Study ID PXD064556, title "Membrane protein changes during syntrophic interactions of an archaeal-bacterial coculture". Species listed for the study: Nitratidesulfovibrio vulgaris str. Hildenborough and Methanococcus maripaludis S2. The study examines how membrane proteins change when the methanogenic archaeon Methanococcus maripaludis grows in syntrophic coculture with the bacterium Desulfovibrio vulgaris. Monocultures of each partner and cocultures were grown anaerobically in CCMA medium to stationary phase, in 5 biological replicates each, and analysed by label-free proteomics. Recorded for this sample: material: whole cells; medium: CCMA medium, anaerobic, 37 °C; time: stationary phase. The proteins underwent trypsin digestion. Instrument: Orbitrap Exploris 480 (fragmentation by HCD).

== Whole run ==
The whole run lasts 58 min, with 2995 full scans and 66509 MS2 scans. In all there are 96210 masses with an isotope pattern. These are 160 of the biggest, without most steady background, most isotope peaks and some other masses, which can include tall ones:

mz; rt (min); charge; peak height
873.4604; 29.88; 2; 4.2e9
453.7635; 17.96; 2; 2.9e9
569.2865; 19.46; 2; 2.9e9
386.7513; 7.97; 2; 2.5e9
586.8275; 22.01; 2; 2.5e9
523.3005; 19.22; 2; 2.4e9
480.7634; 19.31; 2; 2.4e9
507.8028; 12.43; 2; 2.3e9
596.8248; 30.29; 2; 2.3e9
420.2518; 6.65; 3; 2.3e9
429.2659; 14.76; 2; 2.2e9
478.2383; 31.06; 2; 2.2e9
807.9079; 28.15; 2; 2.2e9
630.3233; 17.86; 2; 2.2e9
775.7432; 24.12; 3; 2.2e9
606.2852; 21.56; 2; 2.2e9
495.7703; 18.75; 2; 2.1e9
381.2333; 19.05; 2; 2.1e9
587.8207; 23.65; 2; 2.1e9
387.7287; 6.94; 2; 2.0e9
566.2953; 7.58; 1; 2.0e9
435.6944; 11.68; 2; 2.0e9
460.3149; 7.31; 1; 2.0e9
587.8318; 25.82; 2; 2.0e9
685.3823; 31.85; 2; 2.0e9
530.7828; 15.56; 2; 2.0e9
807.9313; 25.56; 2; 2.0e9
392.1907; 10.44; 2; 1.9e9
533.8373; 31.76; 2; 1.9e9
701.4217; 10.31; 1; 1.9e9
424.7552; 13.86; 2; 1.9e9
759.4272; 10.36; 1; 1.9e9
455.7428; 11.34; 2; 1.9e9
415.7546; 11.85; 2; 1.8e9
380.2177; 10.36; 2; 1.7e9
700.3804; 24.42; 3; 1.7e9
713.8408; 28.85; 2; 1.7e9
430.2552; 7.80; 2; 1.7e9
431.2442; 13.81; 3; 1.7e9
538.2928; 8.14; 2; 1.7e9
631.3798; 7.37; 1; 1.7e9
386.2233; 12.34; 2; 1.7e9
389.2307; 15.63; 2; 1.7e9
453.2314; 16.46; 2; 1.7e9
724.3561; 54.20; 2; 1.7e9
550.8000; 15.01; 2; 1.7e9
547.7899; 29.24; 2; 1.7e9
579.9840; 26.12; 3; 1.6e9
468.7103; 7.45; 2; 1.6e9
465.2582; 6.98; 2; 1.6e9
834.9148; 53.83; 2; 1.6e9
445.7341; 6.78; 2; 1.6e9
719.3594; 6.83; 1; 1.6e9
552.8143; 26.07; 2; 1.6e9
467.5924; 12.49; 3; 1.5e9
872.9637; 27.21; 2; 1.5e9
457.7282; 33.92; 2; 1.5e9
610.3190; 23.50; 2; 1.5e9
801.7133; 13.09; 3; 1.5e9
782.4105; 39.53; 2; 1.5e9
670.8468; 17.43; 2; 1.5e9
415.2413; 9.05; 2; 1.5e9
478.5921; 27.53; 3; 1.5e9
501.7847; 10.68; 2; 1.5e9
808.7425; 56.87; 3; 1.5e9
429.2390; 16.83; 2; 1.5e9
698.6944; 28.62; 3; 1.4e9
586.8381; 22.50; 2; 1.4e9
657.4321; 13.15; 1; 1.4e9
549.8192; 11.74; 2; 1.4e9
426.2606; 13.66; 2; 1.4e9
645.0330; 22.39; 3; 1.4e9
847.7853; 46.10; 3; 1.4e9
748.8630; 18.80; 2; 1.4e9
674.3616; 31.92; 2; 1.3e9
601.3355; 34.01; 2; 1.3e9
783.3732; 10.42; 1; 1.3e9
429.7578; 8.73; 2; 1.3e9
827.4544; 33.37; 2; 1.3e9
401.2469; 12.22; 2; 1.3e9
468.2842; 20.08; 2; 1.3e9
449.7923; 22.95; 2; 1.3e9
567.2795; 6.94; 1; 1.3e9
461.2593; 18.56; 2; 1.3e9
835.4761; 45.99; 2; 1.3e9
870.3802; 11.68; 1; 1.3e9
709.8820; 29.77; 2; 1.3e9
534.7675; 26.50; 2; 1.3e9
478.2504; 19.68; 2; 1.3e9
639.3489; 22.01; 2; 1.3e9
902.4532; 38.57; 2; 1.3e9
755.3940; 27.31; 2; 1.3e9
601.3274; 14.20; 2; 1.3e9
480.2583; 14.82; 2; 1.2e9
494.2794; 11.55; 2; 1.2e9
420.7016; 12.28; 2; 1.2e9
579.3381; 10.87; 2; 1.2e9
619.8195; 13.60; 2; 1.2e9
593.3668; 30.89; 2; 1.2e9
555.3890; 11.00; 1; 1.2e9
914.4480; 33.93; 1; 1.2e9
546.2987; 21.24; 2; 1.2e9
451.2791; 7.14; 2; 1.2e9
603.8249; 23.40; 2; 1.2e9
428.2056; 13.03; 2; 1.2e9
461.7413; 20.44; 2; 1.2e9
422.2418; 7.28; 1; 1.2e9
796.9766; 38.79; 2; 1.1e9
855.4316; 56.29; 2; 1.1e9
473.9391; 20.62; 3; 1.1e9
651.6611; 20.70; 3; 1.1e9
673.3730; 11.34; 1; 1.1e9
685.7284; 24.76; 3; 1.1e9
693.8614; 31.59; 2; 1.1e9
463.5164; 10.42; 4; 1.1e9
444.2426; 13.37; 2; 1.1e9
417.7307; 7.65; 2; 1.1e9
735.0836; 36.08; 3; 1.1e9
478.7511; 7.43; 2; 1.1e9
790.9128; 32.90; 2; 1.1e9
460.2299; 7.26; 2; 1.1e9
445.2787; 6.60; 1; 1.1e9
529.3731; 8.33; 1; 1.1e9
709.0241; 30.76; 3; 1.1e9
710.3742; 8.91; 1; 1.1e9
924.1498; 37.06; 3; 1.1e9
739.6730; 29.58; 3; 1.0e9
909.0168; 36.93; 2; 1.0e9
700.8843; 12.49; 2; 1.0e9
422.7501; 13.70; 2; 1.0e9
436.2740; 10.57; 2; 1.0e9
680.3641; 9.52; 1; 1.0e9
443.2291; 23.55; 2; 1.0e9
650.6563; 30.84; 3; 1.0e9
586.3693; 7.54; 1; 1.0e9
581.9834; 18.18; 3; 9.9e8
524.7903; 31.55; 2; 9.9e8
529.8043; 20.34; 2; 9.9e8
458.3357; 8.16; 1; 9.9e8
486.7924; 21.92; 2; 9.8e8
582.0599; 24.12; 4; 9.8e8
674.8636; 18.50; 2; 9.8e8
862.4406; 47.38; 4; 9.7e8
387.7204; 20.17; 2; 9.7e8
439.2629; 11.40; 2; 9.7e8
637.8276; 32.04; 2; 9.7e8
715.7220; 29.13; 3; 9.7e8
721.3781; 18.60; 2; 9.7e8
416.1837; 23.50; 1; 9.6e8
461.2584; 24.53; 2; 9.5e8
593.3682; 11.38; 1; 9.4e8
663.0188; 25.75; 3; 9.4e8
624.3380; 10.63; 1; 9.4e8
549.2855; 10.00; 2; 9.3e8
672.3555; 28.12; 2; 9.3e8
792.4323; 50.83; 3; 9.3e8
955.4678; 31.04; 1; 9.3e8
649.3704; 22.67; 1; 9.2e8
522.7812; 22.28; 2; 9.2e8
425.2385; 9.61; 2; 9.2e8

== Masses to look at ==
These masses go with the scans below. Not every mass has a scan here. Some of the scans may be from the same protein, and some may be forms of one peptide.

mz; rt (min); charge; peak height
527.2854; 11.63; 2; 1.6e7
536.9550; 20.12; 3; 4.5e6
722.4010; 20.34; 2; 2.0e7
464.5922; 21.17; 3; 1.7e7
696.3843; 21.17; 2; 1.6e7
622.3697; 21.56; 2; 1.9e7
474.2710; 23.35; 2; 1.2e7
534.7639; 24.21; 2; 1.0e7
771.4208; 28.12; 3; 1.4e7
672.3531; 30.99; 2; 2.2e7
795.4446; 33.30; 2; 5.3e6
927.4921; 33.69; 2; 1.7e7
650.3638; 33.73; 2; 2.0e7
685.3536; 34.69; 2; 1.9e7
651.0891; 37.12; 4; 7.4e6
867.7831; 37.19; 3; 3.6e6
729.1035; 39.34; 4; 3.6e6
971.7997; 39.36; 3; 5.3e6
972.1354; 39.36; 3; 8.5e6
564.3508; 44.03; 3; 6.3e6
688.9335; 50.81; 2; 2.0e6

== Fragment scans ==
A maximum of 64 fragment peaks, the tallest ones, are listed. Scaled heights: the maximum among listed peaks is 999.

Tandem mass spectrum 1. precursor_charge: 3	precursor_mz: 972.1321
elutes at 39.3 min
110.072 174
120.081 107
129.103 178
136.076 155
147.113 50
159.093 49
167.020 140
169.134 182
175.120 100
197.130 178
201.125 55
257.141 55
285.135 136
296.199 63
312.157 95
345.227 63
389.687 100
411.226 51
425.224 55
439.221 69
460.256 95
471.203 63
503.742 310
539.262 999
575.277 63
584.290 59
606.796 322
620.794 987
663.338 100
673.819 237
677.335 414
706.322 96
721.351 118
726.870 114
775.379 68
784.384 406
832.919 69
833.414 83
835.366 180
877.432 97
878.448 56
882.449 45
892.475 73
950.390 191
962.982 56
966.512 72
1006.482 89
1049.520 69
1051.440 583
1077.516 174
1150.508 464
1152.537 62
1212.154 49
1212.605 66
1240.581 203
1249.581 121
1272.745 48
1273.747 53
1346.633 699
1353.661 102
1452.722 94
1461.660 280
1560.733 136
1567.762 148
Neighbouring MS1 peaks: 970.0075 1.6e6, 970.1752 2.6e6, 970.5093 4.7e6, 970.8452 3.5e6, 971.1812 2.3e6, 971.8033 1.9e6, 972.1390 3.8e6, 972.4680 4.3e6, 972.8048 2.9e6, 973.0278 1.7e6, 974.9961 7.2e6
Peptide: HFADLHGVEAYIVDPVVTDEMDDVAR with an M+1 precursor
P(correct): 99%
From: Probable butyrate kinase (buk, Q72EF0, Nitratidesulfovibrio vulgaris)
Labelled peaks: b10²⁺ 539.262, b11²⁺ 620.794, y12 1346.633, y9 1051.440, y10 1150.508, b12²⁺ 677.335, b14²⁺ 784.384, b9²⁺ 503.742, y13 1461.660, y12²⁺ 673.819, b11 1240.581, y8 950.390, int PV-CO 169.134, y7 835.366, int PV 197.130, b10 1077.516, H immonium 110.072, Y immonium 136.076, b14 1567.762, b2 285.135, y14 1560.733, y11 1249.581, b6 721.351, b13²⁺ 726.870, F immonium 120.081, b12 1353.661, b7²⁺ 389.687, y1 175.120, b8 877.432, y6 706.322, int VDP 312.157, y4 460.256, b13 1452.722, b9 1006.482, b15²⁺ isotope 833.414, b8²⁺ 439.221, b15²⁺ 832.919, a10 1049.520, b14-H2O²⁺ 775.379, y3 345.227, int PVV 296.199, b4 471.203, y5 575.277, b5 584.290, int VT 201.125, a2 257.141, int VDPV 411.226, b16²⁺ 882.449

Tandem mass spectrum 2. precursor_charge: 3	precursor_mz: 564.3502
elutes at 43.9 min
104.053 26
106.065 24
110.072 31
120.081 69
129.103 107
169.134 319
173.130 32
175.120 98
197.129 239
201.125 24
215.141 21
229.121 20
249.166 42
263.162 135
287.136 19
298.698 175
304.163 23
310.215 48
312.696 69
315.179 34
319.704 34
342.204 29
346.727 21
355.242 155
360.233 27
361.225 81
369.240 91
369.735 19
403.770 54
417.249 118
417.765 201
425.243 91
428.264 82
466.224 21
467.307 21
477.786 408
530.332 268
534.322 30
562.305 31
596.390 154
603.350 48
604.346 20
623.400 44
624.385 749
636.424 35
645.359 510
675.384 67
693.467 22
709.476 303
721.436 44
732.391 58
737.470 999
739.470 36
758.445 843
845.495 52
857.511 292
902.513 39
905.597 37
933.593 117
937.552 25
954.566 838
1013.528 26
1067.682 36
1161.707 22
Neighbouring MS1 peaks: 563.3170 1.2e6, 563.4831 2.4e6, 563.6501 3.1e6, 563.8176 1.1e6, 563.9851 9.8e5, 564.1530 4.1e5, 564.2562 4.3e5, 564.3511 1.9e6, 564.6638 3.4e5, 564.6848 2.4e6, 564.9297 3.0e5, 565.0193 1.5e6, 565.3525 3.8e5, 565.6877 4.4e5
Peptide: TGRLPVLPVLDLIER
P(correct): 99%
From: Probable butyrate kinase (buk, Q72EF0, Nitratidesulfovibrio vulgaris)
Labelled peaks: b7 737.470, y6 758.445, y8 954.566, b6 624.385, y5 645.359, y8²⁺ 477.786, int PV-CO 169.134, a7 709.476, y7 857.511, y4 530.332, int PV 197.129, b8²⁺ 417.765, a6 596.390, b5²⁺ 263.162, y3 417.249, b9 933.593, y1 175.120, b7²⁺ 369.240, int PVLD 425.243, b4 428.264, b6²⁺ 312.696, int LPV 310.215, a9 905.597, b3 315.179, int LDL 342.204, b7-H2O²⁺ 360.233, int LD-CO 201.125, y2 304.163, b11 1161.707, int LD 229.121, y2-NH3 287.136

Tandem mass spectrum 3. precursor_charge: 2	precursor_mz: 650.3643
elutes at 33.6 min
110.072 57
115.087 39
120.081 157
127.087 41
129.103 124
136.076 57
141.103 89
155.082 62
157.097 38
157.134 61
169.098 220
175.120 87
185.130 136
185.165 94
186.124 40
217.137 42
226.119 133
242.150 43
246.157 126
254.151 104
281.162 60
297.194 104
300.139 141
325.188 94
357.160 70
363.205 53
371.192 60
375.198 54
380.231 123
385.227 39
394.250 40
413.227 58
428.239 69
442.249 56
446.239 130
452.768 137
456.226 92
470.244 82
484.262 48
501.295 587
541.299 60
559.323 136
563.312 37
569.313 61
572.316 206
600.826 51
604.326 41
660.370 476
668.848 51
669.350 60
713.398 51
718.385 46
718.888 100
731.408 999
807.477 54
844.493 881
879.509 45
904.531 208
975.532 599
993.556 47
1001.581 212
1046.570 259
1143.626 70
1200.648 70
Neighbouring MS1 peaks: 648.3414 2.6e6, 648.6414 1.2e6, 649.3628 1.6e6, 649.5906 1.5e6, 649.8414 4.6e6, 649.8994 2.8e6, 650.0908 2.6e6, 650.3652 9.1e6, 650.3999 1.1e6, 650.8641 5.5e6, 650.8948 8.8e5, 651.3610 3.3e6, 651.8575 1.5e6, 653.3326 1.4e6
Peptide: VGPAMLATLAEAR
P(correct): 99%
From: Probable butyrate kinase (buk, Q72EF0, Nitratidesulfovibrio vulgaris)
Labelled peaks: y7 731.408, y8 844.493, y9 975.532, y6 660.370, y10 1046.570, int PA 169.098, y11²⁺ 572.316, int PAM 300.139, int LA 185.130, y5 559.323, int GPA 226.119, y4 446.239, y2 246.157, a2 129.103, a4 297.194, b3 254.151, b4 325.188, b5 456.226, int PA-CO 141.103, y1 175.120, int GPAM 357.160, y11 1143.626, y12 1200.648, int GP 155.082, int LA-CO 157.134, b6 569.313, y3 375.198, y12²⁺ 600.826, y7-H2O 713.398, int PAMLA 484.262, int GP-CO 127.087, b2 157.097, y11-H2O²⁺ 563.312

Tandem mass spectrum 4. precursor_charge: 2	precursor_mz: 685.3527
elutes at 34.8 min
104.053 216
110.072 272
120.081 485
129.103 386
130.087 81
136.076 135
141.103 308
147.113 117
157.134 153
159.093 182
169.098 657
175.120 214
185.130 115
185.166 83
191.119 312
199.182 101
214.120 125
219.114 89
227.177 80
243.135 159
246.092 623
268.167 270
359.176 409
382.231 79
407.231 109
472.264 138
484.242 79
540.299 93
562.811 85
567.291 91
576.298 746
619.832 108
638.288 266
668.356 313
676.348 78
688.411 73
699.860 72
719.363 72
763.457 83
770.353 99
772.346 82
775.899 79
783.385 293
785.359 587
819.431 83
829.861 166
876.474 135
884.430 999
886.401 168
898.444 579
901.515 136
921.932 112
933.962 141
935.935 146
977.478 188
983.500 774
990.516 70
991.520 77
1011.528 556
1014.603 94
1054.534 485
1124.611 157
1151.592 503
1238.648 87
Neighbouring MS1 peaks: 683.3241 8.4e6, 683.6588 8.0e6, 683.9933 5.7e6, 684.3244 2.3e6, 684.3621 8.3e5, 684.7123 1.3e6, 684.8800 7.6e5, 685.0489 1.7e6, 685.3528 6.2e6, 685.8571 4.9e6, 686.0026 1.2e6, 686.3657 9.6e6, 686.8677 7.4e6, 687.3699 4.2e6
Peptide: AFPAVTDQFAFR
P(correct): 99%
From: Probable butyrate kinase (buk, Q72EF0, Nitratidesulfovibrio vulgaris)
Labelled peaks: y7 884.430, y8 983.500, y10²⁺ 576.298, y10 1151.592, F immonium 120.081, y9 1054.534, y5 668.356, a2 191.119, y6 783.385, int PAV 268.167, y1 175.120, b9 977.478, y4 540.299, y10-H2O²⁺ 567.291, b2 219.114, int PAVTD 484.242, precursor-H2O²⁺ 676.348

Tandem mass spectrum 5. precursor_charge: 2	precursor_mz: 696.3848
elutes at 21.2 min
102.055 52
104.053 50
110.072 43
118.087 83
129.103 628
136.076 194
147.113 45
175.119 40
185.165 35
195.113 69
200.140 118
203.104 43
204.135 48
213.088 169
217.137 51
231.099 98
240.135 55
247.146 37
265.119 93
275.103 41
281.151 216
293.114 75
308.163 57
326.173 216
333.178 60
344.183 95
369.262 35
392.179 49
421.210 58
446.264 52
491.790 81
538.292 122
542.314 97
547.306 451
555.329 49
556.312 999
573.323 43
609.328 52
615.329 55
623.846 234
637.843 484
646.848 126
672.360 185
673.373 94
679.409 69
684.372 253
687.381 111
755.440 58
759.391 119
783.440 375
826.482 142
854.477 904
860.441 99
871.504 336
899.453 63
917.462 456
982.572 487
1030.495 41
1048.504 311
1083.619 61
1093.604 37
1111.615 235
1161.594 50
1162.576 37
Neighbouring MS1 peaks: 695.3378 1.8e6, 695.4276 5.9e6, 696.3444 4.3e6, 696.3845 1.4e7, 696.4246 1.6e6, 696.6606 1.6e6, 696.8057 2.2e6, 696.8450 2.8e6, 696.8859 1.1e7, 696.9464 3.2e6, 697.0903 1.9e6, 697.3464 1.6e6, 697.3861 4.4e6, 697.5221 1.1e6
Peptide: VLRGEEVAKEYV
P(correct): 99%
From: Probable butyrate kinase (buk, Q72EF0, Nitratidesulfovibrio vulgaris)
Labelled peaks: b10²⁺ 556.312, b8 854.477, b9 982.572, b11²⁺ 637.843, b10-H2O²⁺ 547.306, b7 783.440, b6 684.372, b10 1111.615, y2 281.151, Y immonium 136.076, a8 826.482, y11²⁺ 646.848, y4 538.292, int AK 200.140, precursor-H2O²⁺ 687.381, int EY-CO 265.119, y1 118.087, b9²⁺ 491.790, int EY 293.114, a10 1083.619, int KEY 421.210, a7 755.440, E immonium 102.055, y5 609.328, y10-H2O 1161.594, b5 555.329, int EY-H2O 275.103, b10-H2O 1093.604, y10-NH3 1162.576, b3 369.262, a2 185.165
Apparently also in the isolation window: ETIMGTSPEIEGK (2+, m/z 696.34): y1 147.113, y2 204.135, b2 231.099, y3 333.178, b3 344.183, y4 446.264, y6 672.360, y7 759.391, y8 860.441, y9 917.462, y10 1048.504

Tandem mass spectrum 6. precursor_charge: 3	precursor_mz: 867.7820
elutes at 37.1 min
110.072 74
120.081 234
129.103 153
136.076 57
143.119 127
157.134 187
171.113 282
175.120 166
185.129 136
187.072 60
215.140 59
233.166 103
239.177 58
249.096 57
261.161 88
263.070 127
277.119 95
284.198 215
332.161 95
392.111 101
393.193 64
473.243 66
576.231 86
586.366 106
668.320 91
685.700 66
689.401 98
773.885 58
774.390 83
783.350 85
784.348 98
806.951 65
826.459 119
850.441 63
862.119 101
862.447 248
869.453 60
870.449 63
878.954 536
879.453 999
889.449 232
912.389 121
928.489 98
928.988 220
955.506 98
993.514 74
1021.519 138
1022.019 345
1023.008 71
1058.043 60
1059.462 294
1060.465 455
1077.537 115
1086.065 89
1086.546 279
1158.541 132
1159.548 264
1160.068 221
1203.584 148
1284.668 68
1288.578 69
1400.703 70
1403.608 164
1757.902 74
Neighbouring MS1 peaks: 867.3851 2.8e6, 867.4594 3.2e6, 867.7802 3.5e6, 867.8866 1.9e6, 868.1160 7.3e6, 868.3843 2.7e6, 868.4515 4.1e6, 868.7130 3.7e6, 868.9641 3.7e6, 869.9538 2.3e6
Peptide: VALFEGEVPLFDETVEHGKESLR
P(correct): 99%
From: Probable butyrate kinase (buk, Q72EF0, Nitratidesulfovibrio vulgaris)
Labelled peaks: y15²⁺ isotope 879.453, y15²⁺ 878.954, b2 171.113, precursor-NH3³⁺ isotope 862.447, F immonium 120.081, b3 284.198, y1 175.120, y18²⁺ 1021.519, a2 143.119, y7 826.459, y19-NH3²⁺ 1077.537, precursor-NH3³⁺ 862.119, y16²⁺ 928.489, y8 955.506, y6 689.401, y13²⁺ isotope 774.390, b16-H2O 1757.902, H immonium 110.072, y11 1284.668, int PLFD 473.243, y15-NH3²⁺ 870.449, y13²⁺ 773.885
Apparently also in the isolation window: AIM(ox)DEVFEDFQSMR (2+, m/z 867.38): b2 185.129, y3 393.193, y5 668.320, y6 783.350, y7 912.389, y8 1059.462, y9 1158.541

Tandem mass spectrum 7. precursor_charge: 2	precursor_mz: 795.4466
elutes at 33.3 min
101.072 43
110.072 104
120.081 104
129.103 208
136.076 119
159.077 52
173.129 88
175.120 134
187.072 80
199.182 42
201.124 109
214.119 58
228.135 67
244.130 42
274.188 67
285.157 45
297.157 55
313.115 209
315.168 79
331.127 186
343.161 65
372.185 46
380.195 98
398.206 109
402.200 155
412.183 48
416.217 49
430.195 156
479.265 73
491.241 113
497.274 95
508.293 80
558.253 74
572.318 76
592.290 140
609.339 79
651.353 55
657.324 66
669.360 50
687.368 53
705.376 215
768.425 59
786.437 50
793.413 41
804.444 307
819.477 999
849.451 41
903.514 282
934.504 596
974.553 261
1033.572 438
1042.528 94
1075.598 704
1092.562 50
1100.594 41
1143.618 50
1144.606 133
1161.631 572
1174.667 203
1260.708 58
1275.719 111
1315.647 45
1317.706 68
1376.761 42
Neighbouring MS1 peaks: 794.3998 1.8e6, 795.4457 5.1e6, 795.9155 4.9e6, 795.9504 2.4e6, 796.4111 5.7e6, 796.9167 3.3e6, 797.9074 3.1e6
Peptide: GGVTTVTAVVLTGGMAR
P(correct): 99%
From: Probable butyrate kinase (buk, Q72EF0, Nitratidesulfovibrio vulgaris)
Labelled peaks: y11 1075.598, y8 804.444, y9 903.514, y10 974.553, y7 705.376, y12 1174.667, y6 592.290, y1 175.120, y5 491.241, y13 1275.719, b5-H2O 398.206, b6-H2O 497.274, b4 315.168, y10-NH3²⁺ 479.265, b9-H2O 768.425, b3 214.119, b4-H2O 297.157, b8 687.368, b8-H2O 669.360, b9 786.437, b5 416.217, y14 1376.761
Apparently also in the isolation window: DASGVQVDPLTGLYR (2+, m/z 795.91): b2 187.072, b4 331.127, b5 430.195, y4 508.293, b6 558.253, y5 609.339, b7 657.324, y7 819.477, y8 934.504, y9 1033.572, y10 1161.631, y11 1260.708

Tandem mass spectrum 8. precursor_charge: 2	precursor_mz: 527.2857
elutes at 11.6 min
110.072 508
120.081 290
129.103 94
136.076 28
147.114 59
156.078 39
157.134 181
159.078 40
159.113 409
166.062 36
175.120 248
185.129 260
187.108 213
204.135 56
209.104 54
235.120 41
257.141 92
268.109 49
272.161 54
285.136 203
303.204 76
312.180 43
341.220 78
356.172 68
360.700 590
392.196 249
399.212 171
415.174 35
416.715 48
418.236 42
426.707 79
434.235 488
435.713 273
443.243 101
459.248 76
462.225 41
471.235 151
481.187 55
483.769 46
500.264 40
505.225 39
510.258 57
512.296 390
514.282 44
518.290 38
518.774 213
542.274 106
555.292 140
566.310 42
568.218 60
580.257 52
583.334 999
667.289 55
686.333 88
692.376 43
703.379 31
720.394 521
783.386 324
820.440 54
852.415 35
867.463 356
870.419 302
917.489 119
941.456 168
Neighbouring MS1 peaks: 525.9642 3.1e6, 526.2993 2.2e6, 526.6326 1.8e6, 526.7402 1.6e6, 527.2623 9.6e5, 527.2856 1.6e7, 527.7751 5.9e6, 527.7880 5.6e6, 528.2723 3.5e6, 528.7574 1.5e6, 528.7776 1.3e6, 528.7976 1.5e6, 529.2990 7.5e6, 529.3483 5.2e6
Peptide: SVFHALSHR
P(correct): 99%
From: Probable butyrate kinase (buk, Q72EF0, Nitratidesulfovibrio vulgaris)
Labelled peaks: y5 583.334, y6²⁺ 360.700, y6 720.394, H immonium 110.072, y7²⁺ 434.235, a2 159.113, y4 512.296, y7 867.463, F immonium 120.081, int AL 185.129, y1 175.120, precursor-NH3²⁺ 518.774, b2 187.108, int FH 285.136, int AL-CO 157.134, y3 399.212, b4 471.235, b5 542.274, a4 443.243, int FH-CO 257.141, int FHA 356.172, int ALS 272.161, int HA 209.104, y8²⁺ 483.769, a5 514.282, y2 312.180, y5-NH3 566.310

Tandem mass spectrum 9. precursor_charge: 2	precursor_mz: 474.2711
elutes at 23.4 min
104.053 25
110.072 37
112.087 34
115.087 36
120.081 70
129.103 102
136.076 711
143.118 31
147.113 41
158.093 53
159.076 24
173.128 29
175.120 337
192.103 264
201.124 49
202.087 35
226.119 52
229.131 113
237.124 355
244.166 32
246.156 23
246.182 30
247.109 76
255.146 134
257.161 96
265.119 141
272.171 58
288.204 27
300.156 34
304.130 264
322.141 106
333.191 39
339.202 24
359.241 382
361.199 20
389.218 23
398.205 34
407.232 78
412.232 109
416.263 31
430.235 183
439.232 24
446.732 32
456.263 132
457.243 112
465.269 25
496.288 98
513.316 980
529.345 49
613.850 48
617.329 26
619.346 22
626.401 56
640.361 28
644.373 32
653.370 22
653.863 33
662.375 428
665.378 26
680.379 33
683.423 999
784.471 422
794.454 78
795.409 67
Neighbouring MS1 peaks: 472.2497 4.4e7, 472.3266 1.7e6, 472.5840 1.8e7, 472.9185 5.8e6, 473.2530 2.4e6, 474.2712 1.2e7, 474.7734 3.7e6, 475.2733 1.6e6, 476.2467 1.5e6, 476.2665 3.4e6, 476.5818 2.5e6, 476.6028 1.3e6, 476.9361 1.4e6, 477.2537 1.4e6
Peptide: YTGLPQIR
P(correct): 99%
From: Probable butyrate kinase (buk, Q72EF0, Nitratidesulfovibrio vulgaris)
Labelled peaks: y6 683.423, y4 513.316, Y immonium 136.076, y7 784.471, a2 237.124, y1 175.120, b3-H2O 304.130, b2 265.119, b3 322.141, y4-NH3 496.288, y4²⁺ 257.161, b2-H2O 247.109, y5 626.401, y1-NH3 158.093, int PQ 226.119, R-NH3 immonium 112.087, y3 416.263, y2 288.204, precursor-H2O²⁺ 465.269, int LPQ 339.202, int TG 159.076

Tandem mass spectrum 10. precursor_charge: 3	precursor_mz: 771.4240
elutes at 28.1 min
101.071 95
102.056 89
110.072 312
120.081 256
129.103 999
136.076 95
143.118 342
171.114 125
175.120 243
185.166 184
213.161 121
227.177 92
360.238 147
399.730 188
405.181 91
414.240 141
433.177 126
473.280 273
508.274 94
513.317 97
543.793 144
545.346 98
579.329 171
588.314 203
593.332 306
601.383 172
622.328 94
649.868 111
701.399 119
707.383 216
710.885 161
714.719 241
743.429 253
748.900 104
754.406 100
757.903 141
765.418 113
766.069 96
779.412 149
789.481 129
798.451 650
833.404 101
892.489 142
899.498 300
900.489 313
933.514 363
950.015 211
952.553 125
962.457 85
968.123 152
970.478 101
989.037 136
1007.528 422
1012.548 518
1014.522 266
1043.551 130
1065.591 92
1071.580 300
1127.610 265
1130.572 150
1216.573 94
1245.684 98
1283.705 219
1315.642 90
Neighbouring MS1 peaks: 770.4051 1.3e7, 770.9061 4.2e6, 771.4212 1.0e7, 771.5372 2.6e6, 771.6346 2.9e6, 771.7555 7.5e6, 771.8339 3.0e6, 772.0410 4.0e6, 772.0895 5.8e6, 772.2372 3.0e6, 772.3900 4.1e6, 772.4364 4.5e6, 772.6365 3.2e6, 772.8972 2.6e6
Peptide: AVKDVLEHHGVLDTPLDAVAGR
P(correct): 99%
From: Probable butyrate kinase (buk, Q72EF0, Nitratidesulfovibrio vulgaris)
Labelled peaks: y8 798.451, y19²⁺ 1007.528, a2 143.118, y17²⁺ 900.489, H immonium 110.072, b11²⁺ 593.332, y9 899.498, y20²⁺ 1071.580, y5 473.280, y10 1014.522, y11 1127.610, y1 175.120, y20³⁺ 714.719, y13 1283.705, b13²⁺ 707.383, y18²⁺ 950.015, y6 588.314, y8²⁺ 399.730, int VL-CO 185.166, y14²⁺ 710.885, y15²⁺ 779.412, b10²⁺ 543.793, b8 892.489, b4 414.240, b14²⁺ 757.903, b2 171.114, int VL 213.161, y7 701.399, precursor-H2O³⁺ 765.418, b12²⁺ 649.868, b14-H2O²⁺ 748.900, E immonium 102.056

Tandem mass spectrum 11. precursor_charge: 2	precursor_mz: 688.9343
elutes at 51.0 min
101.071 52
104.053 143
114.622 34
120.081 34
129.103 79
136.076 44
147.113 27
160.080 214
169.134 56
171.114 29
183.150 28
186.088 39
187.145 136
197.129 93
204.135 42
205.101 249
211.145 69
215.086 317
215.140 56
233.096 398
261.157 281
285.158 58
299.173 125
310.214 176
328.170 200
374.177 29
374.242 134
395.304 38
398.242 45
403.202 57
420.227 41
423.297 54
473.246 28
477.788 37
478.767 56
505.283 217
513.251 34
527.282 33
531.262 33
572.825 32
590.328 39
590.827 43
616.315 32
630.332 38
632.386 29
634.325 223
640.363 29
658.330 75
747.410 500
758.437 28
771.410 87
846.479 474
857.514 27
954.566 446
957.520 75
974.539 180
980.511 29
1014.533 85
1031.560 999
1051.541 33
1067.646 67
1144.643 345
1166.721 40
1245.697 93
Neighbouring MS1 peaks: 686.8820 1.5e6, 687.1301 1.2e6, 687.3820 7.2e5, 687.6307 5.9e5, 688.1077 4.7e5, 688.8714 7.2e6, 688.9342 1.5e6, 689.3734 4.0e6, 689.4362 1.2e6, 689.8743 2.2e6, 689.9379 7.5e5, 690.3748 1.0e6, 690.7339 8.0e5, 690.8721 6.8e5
Relative to scan 2, this peptide measures about 314.17 Da lighter. Recurring here: scan 2's y6, y7, y8 and y8²⁺. Shifted by that mass: that scan's b6 to 310.214 (b3 here), b7 to 423.297 (b4 here).
Peptide: LPVLPVLDLIER
P(correct): 90%
From: Probable butyrate kinase (buk, Q72EF0, Nitratidesulfovibrio vulgaris)
Labelled peaks: y8 954.566, b3 310.214, b2 211.145, y9 1067.646, b4 423.297, y10 1166.721, a4 395.304, y8²⁺ 477.788, y11²⁺ 632.386, y6 758.437, a2 183.150, y7 857.514
Apparently also in the isolation window: MTIGQVLEMIGGK (2+, m/z 688.87): y1 147.113, y2 204.135, b2 233.096, y3 261.157, y4 374.242, b4 403.202, y5 505.283, b5 531.262, b6 630.332, y6 634.325, y7 747.410, y8 846.479, y9 974.539, y10 1031.560, y11 1144.643, y12 1245.697

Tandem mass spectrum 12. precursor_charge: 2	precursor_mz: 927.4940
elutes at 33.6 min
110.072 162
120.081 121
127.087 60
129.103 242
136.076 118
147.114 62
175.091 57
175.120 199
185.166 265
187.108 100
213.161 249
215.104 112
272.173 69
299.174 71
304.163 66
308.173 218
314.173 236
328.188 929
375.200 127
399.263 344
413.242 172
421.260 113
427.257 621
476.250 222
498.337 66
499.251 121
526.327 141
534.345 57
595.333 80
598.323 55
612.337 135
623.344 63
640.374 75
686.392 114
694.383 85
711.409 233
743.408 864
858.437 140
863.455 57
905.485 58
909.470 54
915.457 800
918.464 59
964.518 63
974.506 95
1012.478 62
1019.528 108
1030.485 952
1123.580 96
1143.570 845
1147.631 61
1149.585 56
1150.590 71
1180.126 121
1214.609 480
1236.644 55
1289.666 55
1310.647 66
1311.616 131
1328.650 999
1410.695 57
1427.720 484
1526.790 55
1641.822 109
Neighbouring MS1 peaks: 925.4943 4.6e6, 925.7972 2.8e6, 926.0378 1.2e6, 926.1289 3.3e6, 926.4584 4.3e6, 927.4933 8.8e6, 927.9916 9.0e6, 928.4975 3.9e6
Peptide: IVDVVNALDGDGPITAER
P(correct): 99%
From: Probable butyrate kinase (buk, Q72EF0, Nitratidesulfovibrio vulgaris)
Labelled peaks: y13 1328.650, y10 1030.485, b3 328.188, y7 743.408, y11 1143.570, y9 915.457, b4 427.257, y14 1427.720, y12 1214.609, a4 399.263, a2 185.166, b2 213.161, int VDV 314.173, b7 711.409, y4 476.250, y1 175.120, int VDVV 413.242, b5 526.327, y8 858.437, y13-NH3 1311.616, y3 375.200, y6 686.392, int VD 215.104, y16 1641.822, int VD-CO 187.108, b7-NH3 694.383, b6 640.374, b12-H2O 1150.590, int NAL 299.174, y13-H2O 1310.647, y2 304.163, b6-NH3 623.344, y10-H2O 1012.478, y14-NH3 1410.695, y15 1526.790

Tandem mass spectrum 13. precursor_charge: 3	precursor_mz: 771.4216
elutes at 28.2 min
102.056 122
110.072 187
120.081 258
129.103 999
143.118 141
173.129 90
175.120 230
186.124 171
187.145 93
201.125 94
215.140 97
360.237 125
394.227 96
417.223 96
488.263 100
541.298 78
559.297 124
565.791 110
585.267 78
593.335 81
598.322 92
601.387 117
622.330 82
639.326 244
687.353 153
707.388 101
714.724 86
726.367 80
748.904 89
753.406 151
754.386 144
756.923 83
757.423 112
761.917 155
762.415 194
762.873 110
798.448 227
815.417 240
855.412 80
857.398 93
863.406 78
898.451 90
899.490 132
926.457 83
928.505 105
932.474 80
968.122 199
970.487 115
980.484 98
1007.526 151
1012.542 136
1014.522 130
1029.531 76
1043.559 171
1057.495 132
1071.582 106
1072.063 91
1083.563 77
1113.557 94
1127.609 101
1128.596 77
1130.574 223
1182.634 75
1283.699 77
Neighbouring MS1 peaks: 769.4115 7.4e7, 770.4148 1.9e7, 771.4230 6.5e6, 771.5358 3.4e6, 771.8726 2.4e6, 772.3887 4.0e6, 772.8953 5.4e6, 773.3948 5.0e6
Same precursor as scan 10 and at about the same time. The peaks in common include that scan's y1, y8, y9, y10, y11, y13, y19²⁺ and y20²⁺.
Peptide: AVKDVLEHHGVLDTPLDAVAGR
P(correct): 90%
From: Probable butyrate kinase (buk, Q72EF0, Nitratidesulfovibrio vulgaris)
Labelled peaks: y1 175.120, y8 798.448, H immonium 110.072, y19²⁺ 1007.526, a2 143.118, y9 899.490, y10 1014.522, E immonium 102.056, y20²⁺ 1071.582, b13²⁺ 707.388, y11 1127.609, b14-H2O²⁺ 748.904, y13 1283.699

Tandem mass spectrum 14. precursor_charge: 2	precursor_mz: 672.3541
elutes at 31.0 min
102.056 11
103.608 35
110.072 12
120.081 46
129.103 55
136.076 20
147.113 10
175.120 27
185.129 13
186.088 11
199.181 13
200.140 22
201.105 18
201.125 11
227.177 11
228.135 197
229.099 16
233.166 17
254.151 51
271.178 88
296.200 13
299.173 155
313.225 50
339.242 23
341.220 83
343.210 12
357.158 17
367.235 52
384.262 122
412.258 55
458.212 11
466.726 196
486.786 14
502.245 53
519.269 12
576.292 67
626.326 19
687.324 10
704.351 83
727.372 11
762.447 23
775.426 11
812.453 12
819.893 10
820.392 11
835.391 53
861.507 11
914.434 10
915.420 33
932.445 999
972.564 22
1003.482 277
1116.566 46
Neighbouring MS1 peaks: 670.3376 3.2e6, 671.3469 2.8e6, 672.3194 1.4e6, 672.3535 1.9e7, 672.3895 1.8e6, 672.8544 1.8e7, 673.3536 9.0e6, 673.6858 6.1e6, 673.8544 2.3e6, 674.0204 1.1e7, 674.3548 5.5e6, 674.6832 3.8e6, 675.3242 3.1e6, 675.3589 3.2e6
Peptide: GGLLAPMQGGTWR
P(correct): 99%
From: Probable butyrate kinase (buk, Q72EF0, Nitratidesulfovibrio vulgaris)
Labelled peaks: y8 932.445, y9 1003.482, b3 228.135, y8²⁺ 466.726, a5 384.262, b4 341.220, y6 704.351, y5 576.292, b5 412.258, y7 835.391, y9²⁺ 502.245, a4 313.225, y10 1116.566, y8-NH3 915.420, y1 175.120, a3 200.140, int PMQ 357.158, int LA 185.129, int LL-CO 199.181, y4 519.269, y8-NH3²⁺ 458.212, int LL 227.177, int QG 186.088, y6-NH3 687.324, y8-H2O 914.434

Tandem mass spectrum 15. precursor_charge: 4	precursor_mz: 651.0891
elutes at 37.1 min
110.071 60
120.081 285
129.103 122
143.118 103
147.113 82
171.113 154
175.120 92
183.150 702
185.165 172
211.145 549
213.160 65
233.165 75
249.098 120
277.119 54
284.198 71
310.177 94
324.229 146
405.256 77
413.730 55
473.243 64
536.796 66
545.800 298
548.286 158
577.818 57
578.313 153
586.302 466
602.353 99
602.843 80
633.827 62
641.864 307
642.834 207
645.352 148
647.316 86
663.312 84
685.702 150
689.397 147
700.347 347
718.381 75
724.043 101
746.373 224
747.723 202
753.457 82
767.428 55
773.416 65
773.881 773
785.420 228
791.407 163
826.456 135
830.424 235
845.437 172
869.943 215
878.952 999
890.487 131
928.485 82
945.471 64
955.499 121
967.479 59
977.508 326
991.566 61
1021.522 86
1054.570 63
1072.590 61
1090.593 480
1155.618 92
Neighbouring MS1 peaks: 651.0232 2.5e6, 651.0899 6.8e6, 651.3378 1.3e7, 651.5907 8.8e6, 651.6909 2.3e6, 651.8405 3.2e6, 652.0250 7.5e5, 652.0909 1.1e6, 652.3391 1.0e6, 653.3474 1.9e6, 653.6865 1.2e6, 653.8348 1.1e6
The same neutral mass as scan 6, in a different charge state and at about the same time. Shared peaks include that scan's y1, y6, y7, y8, y13²⁺, y15²⁺, y16²⁺ and y18²⁺.
Peptide: VALFEGEVPLFDETVEHGKESLR
P(correct): 99%
From: Probable butyrate kinase (buk, Q72EF0, Nitratidesulfovibrio vulgaris)
Labelled peaks: y15²⁺ 878.952, y13²⁺ 773.881, int PL-CO 183.150, int PL 211.145, y15³⁺ 586.302, y12²⁺ 700.347, F immonium 120.081, y14²⁺ 830.424, b7 746.373, y15-H2O²⁺ 869.943, y11²⁺ 642.834, b8 845.437, b2 171.113, y10²⁺ 578.313, y6 689.397, y7 826.456, y8 955.499, a2 143.118, y1 175.120, y10 1155.618, y18²⁺ 1021.522, y16²⁺ 928.485, a7 718.381, b3 284.198, int PLFD 473.243, y9 1054.570, y11-H2O²⁺ 633.827, H immonium 110.071, y7²⁺ 413.730, int FE 277.119

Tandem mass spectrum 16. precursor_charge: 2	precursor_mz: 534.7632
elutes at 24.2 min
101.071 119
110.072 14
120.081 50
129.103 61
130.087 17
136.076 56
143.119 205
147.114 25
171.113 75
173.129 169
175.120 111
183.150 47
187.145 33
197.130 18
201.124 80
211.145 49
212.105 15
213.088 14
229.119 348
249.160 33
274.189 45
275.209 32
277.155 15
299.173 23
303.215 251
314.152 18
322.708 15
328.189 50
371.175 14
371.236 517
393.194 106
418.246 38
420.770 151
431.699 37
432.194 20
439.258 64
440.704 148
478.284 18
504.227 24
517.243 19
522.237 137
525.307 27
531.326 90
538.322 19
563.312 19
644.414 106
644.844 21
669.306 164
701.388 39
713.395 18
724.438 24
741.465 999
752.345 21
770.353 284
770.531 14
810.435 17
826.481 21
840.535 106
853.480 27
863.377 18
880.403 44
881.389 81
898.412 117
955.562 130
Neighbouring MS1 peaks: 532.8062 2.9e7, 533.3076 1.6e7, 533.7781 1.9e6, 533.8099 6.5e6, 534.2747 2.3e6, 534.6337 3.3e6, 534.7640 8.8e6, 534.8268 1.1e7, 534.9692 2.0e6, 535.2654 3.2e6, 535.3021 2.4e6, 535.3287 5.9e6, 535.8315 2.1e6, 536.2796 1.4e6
Peptide: GLQTFESMR
P(correct): 99%
From: Probable butyrate kinase (buk, Q72EF0, Nitratidesulfovibrio vulgaris)
Labelled peaks: y6 770.353, a2 143.119, y5 669.306, y7-H2O²⁺ 440.704, y4 522.237, Q immonium 101.071, y7 898.412, y1 175.120, y3 393.194, y7-NH3 881.389, b2 171.113, F immonium 120.081, y7-H2O 880.403, y4-H2O 504.227, b3 299.173, y6-H2O 752.345
Apparently also in the isolation window: IDVPLIDKR (2+, m/z 534.83): b2 229.119, y2 303.215, b3 328.189, y3 418.246, y4 531.326, b5 538.322, y5 644.414, y6 741.465, y7 840.535, y8 955.562

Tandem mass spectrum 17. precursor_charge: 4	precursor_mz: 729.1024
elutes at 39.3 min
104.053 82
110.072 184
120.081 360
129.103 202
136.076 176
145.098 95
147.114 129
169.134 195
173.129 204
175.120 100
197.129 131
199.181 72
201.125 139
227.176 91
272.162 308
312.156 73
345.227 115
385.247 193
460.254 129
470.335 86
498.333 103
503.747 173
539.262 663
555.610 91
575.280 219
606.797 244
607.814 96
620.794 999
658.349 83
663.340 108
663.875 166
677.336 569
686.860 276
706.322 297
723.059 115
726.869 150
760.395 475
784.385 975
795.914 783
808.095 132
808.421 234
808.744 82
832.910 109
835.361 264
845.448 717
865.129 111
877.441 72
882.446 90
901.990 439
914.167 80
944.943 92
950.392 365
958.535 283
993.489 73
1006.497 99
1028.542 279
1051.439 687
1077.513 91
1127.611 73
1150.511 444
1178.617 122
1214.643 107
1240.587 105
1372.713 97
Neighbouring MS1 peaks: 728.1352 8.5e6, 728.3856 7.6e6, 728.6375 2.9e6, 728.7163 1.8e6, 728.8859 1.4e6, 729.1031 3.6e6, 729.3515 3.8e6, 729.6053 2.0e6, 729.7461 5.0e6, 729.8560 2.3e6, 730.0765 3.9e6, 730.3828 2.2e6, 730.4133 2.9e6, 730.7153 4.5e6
Peptide: HFADLHGVEAYIVDPVVTDEMDDVAR
P(correct): 99%
From: Probable butyrate kinase (buk, Q72EF0, Nitratidesulfovibrio vulgaris)
Labelled peaks: b11²⁺ 620.794, b14²⁺ 784.385, y9 1051.439, b10²⁺ 539.262, b12²⁺ 677.336, y10 1150.511, y8 950.392, F immonium 120.081, y6 706.322, y7 835.361, y5 575.280, int VT-CO 173.129, int PV-CO 169.134, H immonium 110.072, Y immonium 136.076, b9²⁺ 503.747, b13²⁺ 726.869, int VT 201.125, int PV 197.129, y4 460.254, y3 345.227, b15²⁺ 832.910, b11 1240.587, y1 175.120, b15³⁺ 555.610, b10 1077.513, b16²⁺ 882.446, M immonium 104.053, int VDP 312.156, b8 877.441
Apparently also in the isolation window: TGILLVAFGTSVEEARPALDK (3+, m/z 729.74): y1 147.114, b3 272.162, b4 385.247, b5 498.333, y9 1028.542, y10 1127.611, y11 1214.643, y13 1372.713

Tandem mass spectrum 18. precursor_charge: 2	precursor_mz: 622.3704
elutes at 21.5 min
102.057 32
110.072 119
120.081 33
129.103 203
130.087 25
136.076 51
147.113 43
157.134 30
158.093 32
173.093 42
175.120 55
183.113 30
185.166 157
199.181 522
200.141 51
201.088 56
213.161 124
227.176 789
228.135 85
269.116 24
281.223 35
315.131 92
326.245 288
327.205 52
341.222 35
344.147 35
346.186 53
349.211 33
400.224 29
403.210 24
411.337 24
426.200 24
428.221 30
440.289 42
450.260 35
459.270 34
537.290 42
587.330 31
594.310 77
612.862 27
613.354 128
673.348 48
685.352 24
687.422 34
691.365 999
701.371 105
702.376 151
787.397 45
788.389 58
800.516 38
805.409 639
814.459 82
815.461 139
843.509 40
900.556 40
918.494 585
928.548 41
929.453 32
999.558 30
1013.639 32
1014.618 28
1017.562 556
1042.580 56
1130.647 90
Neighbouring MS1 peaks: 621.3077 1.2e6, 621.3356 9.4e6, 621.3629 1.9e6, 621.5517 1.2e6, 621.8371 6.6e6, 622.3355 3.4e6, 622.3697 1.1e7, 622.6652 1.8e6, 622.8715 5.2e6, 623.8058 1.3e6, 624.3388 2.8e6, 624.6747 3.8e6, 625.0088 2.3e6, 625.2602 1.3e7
Peptide: ILVINPGSTTTK
P(correct): 99%
From: Probable butyrate kinase (buk, Q72EF0, Nitratidesulfovibrio vulgaris)
Labelled peaks: y7 691.365, b2 227.176, y8 805.409, y9 918.494, y10 1017.562, a2 199.181, b3 326.245, y1-H2O 129.103, int LV-CO 185.166, int LV 213.161, y11 1130.647, int IN 228.135, y6 594.310, y8-NH3 788.389, y7²⁺ 346.186, int VIN 327.205, int IN-CO 200.141, y8-H2O 787.397, y1 147.113, y5 537.290, int LVIN 440.289, y4 450.260, y3 349.211, y10-H2O 999.558, y1-NH3 130.087, y8²⁺ 403.210
Apparently also in the isolation window: AENLLNQGNLR (2+, m/z 621.34): y1 175.120, b2 201.088, b3 315.131, y4 459.270, y5 587.330, y6 701.371, y7 814.459

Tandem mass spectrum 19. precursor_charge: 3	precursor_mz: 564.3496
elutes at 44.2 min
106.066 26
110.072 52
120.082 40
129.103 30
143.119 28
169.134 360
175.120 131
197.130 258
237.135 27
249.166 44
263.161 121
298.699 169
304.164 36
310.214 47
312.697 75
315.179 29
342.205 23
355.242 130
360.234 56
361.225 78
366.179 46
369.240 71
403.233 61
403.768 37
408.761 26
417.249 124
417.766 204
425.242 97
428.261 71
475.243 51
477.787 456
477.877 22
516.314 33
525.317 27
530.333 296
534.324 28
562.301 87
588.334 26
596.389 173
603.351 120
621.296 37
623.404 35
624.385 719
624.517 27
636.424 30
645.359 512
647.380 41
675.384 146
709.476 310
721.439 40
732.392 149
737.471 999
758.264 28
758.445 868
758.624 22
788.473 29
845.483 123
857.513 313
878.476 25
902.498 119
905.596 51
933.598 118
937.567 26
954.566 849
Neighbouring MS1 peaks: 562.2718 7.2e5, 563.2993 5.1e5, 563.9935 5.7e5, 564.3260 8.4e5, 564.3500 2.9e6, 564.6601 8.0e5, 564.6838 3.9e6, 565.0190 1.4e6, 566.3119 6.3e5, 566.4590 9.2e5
The same precursor as scan 2 and at about the same time. The peaks in common include that scan's y2, y3, y4, y5, y6, y7, y8 and y8²⁺.
Peptide: TGRLPVLPVLDLIER
P(correct): 99%
From: Probable butyrate kinase (buk, Q72EF0, Nitratidesulfovibrio vulgaris)
Labelled peaks: b7 737.471, y6 758.445, y8 954.566, b6 624.385, y5 645.359, y8²⁺ 477.787, int PV-CO 169.134, y7 857.513, a7 709.476, y4 530.333, int PV 197.130, b8²⁺ 417.766, a6 596.389, y1 175.120, y3 417.249, b5²⁺ 263.161, b9 933.598, int PVLD 425.242, b6²⁺ 312.697, b7²⁺ 369.240, b4 428.261, b7-H2O²⁺ 360.234, a9 905.596, int LPV 310.214, y2 304.164, b3 315.179, y9²⁺ 534.324, b5 525.317, b8-H2O²⁺ 408.761, int LDL 342.205

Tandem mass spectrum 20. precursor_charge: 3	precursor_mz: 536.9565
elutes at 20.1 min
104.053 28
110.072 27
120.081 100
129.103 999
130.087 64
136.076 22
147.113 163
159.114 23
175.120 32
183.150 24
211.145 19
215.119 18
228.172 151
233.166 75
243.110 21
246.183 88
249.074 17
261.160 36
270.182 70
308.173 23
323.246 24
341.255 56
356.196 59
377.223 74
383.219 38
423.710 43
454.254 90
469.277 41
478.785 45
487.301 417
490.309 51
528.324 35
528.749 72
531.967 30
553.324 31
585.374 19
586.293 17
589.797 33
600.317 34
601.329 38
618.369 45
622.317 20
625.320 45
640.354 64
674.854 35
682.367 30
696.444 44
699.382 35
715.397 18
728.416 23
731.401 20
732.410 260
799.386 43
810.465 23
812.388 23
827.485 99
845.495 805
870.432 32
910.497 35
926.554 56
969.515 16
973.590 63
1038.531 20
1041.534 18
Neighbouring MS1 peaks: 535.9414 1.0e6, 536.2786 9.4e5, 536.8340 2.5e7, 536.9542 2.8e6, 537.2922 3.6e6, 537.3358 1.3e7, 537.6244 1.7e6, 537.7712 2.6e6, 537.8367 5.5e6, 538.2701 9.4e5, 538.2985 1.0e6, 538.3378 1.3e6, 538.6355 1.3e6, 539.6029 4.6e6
Peptide: FLVAHMGGGVSVAAHR
P(correct): 99%
From: Probable butyrate kinase (buk, Q72EF0, Nitratidesulfovibrio vulgaris)
Labelled peaks: F immonium 120.081, y4 454.254, a2 233.166, y6 640.354, y13²⁺ 625.320, y3 383.219, b2 261.160, b6 699.382, y14²⁺ 674.854, y10 910.497, y12²⁺ 589.797, b9 870.432, y1 175.120, y5 553.324, M immonium 104.053, H immonium 110.072, b11-H2O 1038.531, y15²⁺ 731.401, y11 1041.534, b10 969.515
Apparently also in the isolation window: VKLNQLMVK (2+, m/z 536.83): y1 147.113, b2 228.172, y2 246.183, b3 341.255, y3 377.223, y4 490.309, y5 618.369, b6 696.444, y6 732.410, b7 827.485, y7 845.495, b8 926.554, y8 973.590

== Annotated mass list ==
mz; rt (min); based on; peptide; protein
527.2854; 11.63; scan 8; SVFHALSHR; buk
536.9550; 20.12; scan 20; FLVAHMGGGVSVAAHR; buk
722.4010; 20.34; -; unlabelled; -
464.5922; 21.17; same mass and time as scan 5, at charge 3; VLRGEEVAKEYV; buk
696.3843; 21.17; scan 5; VLRGEEVAKEYV; buk
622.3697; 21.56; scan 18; ILVINPGSTTTK; buk
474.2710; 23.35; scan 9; YTGLPQIR; buk
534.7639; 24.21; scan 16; GLQTFESMR; buk
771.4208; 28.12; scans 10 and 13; AVKDVLEHHGVLDTPLDAVAGR; buk
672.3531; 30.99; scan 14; GGLLAPMQGGTWR; buk
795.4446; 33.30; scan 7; GGVTTVTAVVLTGGMAR; buk
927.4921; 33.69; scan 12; IVDVVNALDGDGPITAER; buk
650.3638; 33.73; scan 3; VGPAMLATLAEAR; buk
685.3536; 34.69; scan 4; AFPAVTDQFAFR; buk
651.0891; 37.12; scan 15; VALFEGEVPLFDETVEHGKESLR; buk
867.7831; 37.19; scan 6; VALFEGEVPLFDETVEHGKESLR; buk
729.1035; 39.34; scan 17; HFADLHGVEAYIVDPVVTDEMDDVAR; buk
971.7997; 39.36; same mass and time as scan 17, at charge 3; HFADLHGVEAYIVDPVVTDEMDDVAR; buk
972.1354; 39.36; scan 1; HFADLHGVEAYIVDPVVTDEMDDVAR with an M+1 precursor; buk
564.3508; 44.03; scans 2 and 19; TGRLPVLPVLDLIER; buk
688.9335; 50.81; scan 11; LPVLPVLDLIER; buk

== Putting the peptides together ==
- Scans 1, 2, 3, 4, 5, 6, 7, 8, 9, 10, 11, 12, 13, 14, 15, 16, 17, 18, 19 and 20: 16 peptides of Probable butyrate kinase (buk, Q72EF0, Nitratidesulfovibrio vulgaris). These scans cover residues 14-60, 63-110, 125-158, 161-169, 188-203, 207-248, 308-324 and 361-372 of its 372 residues.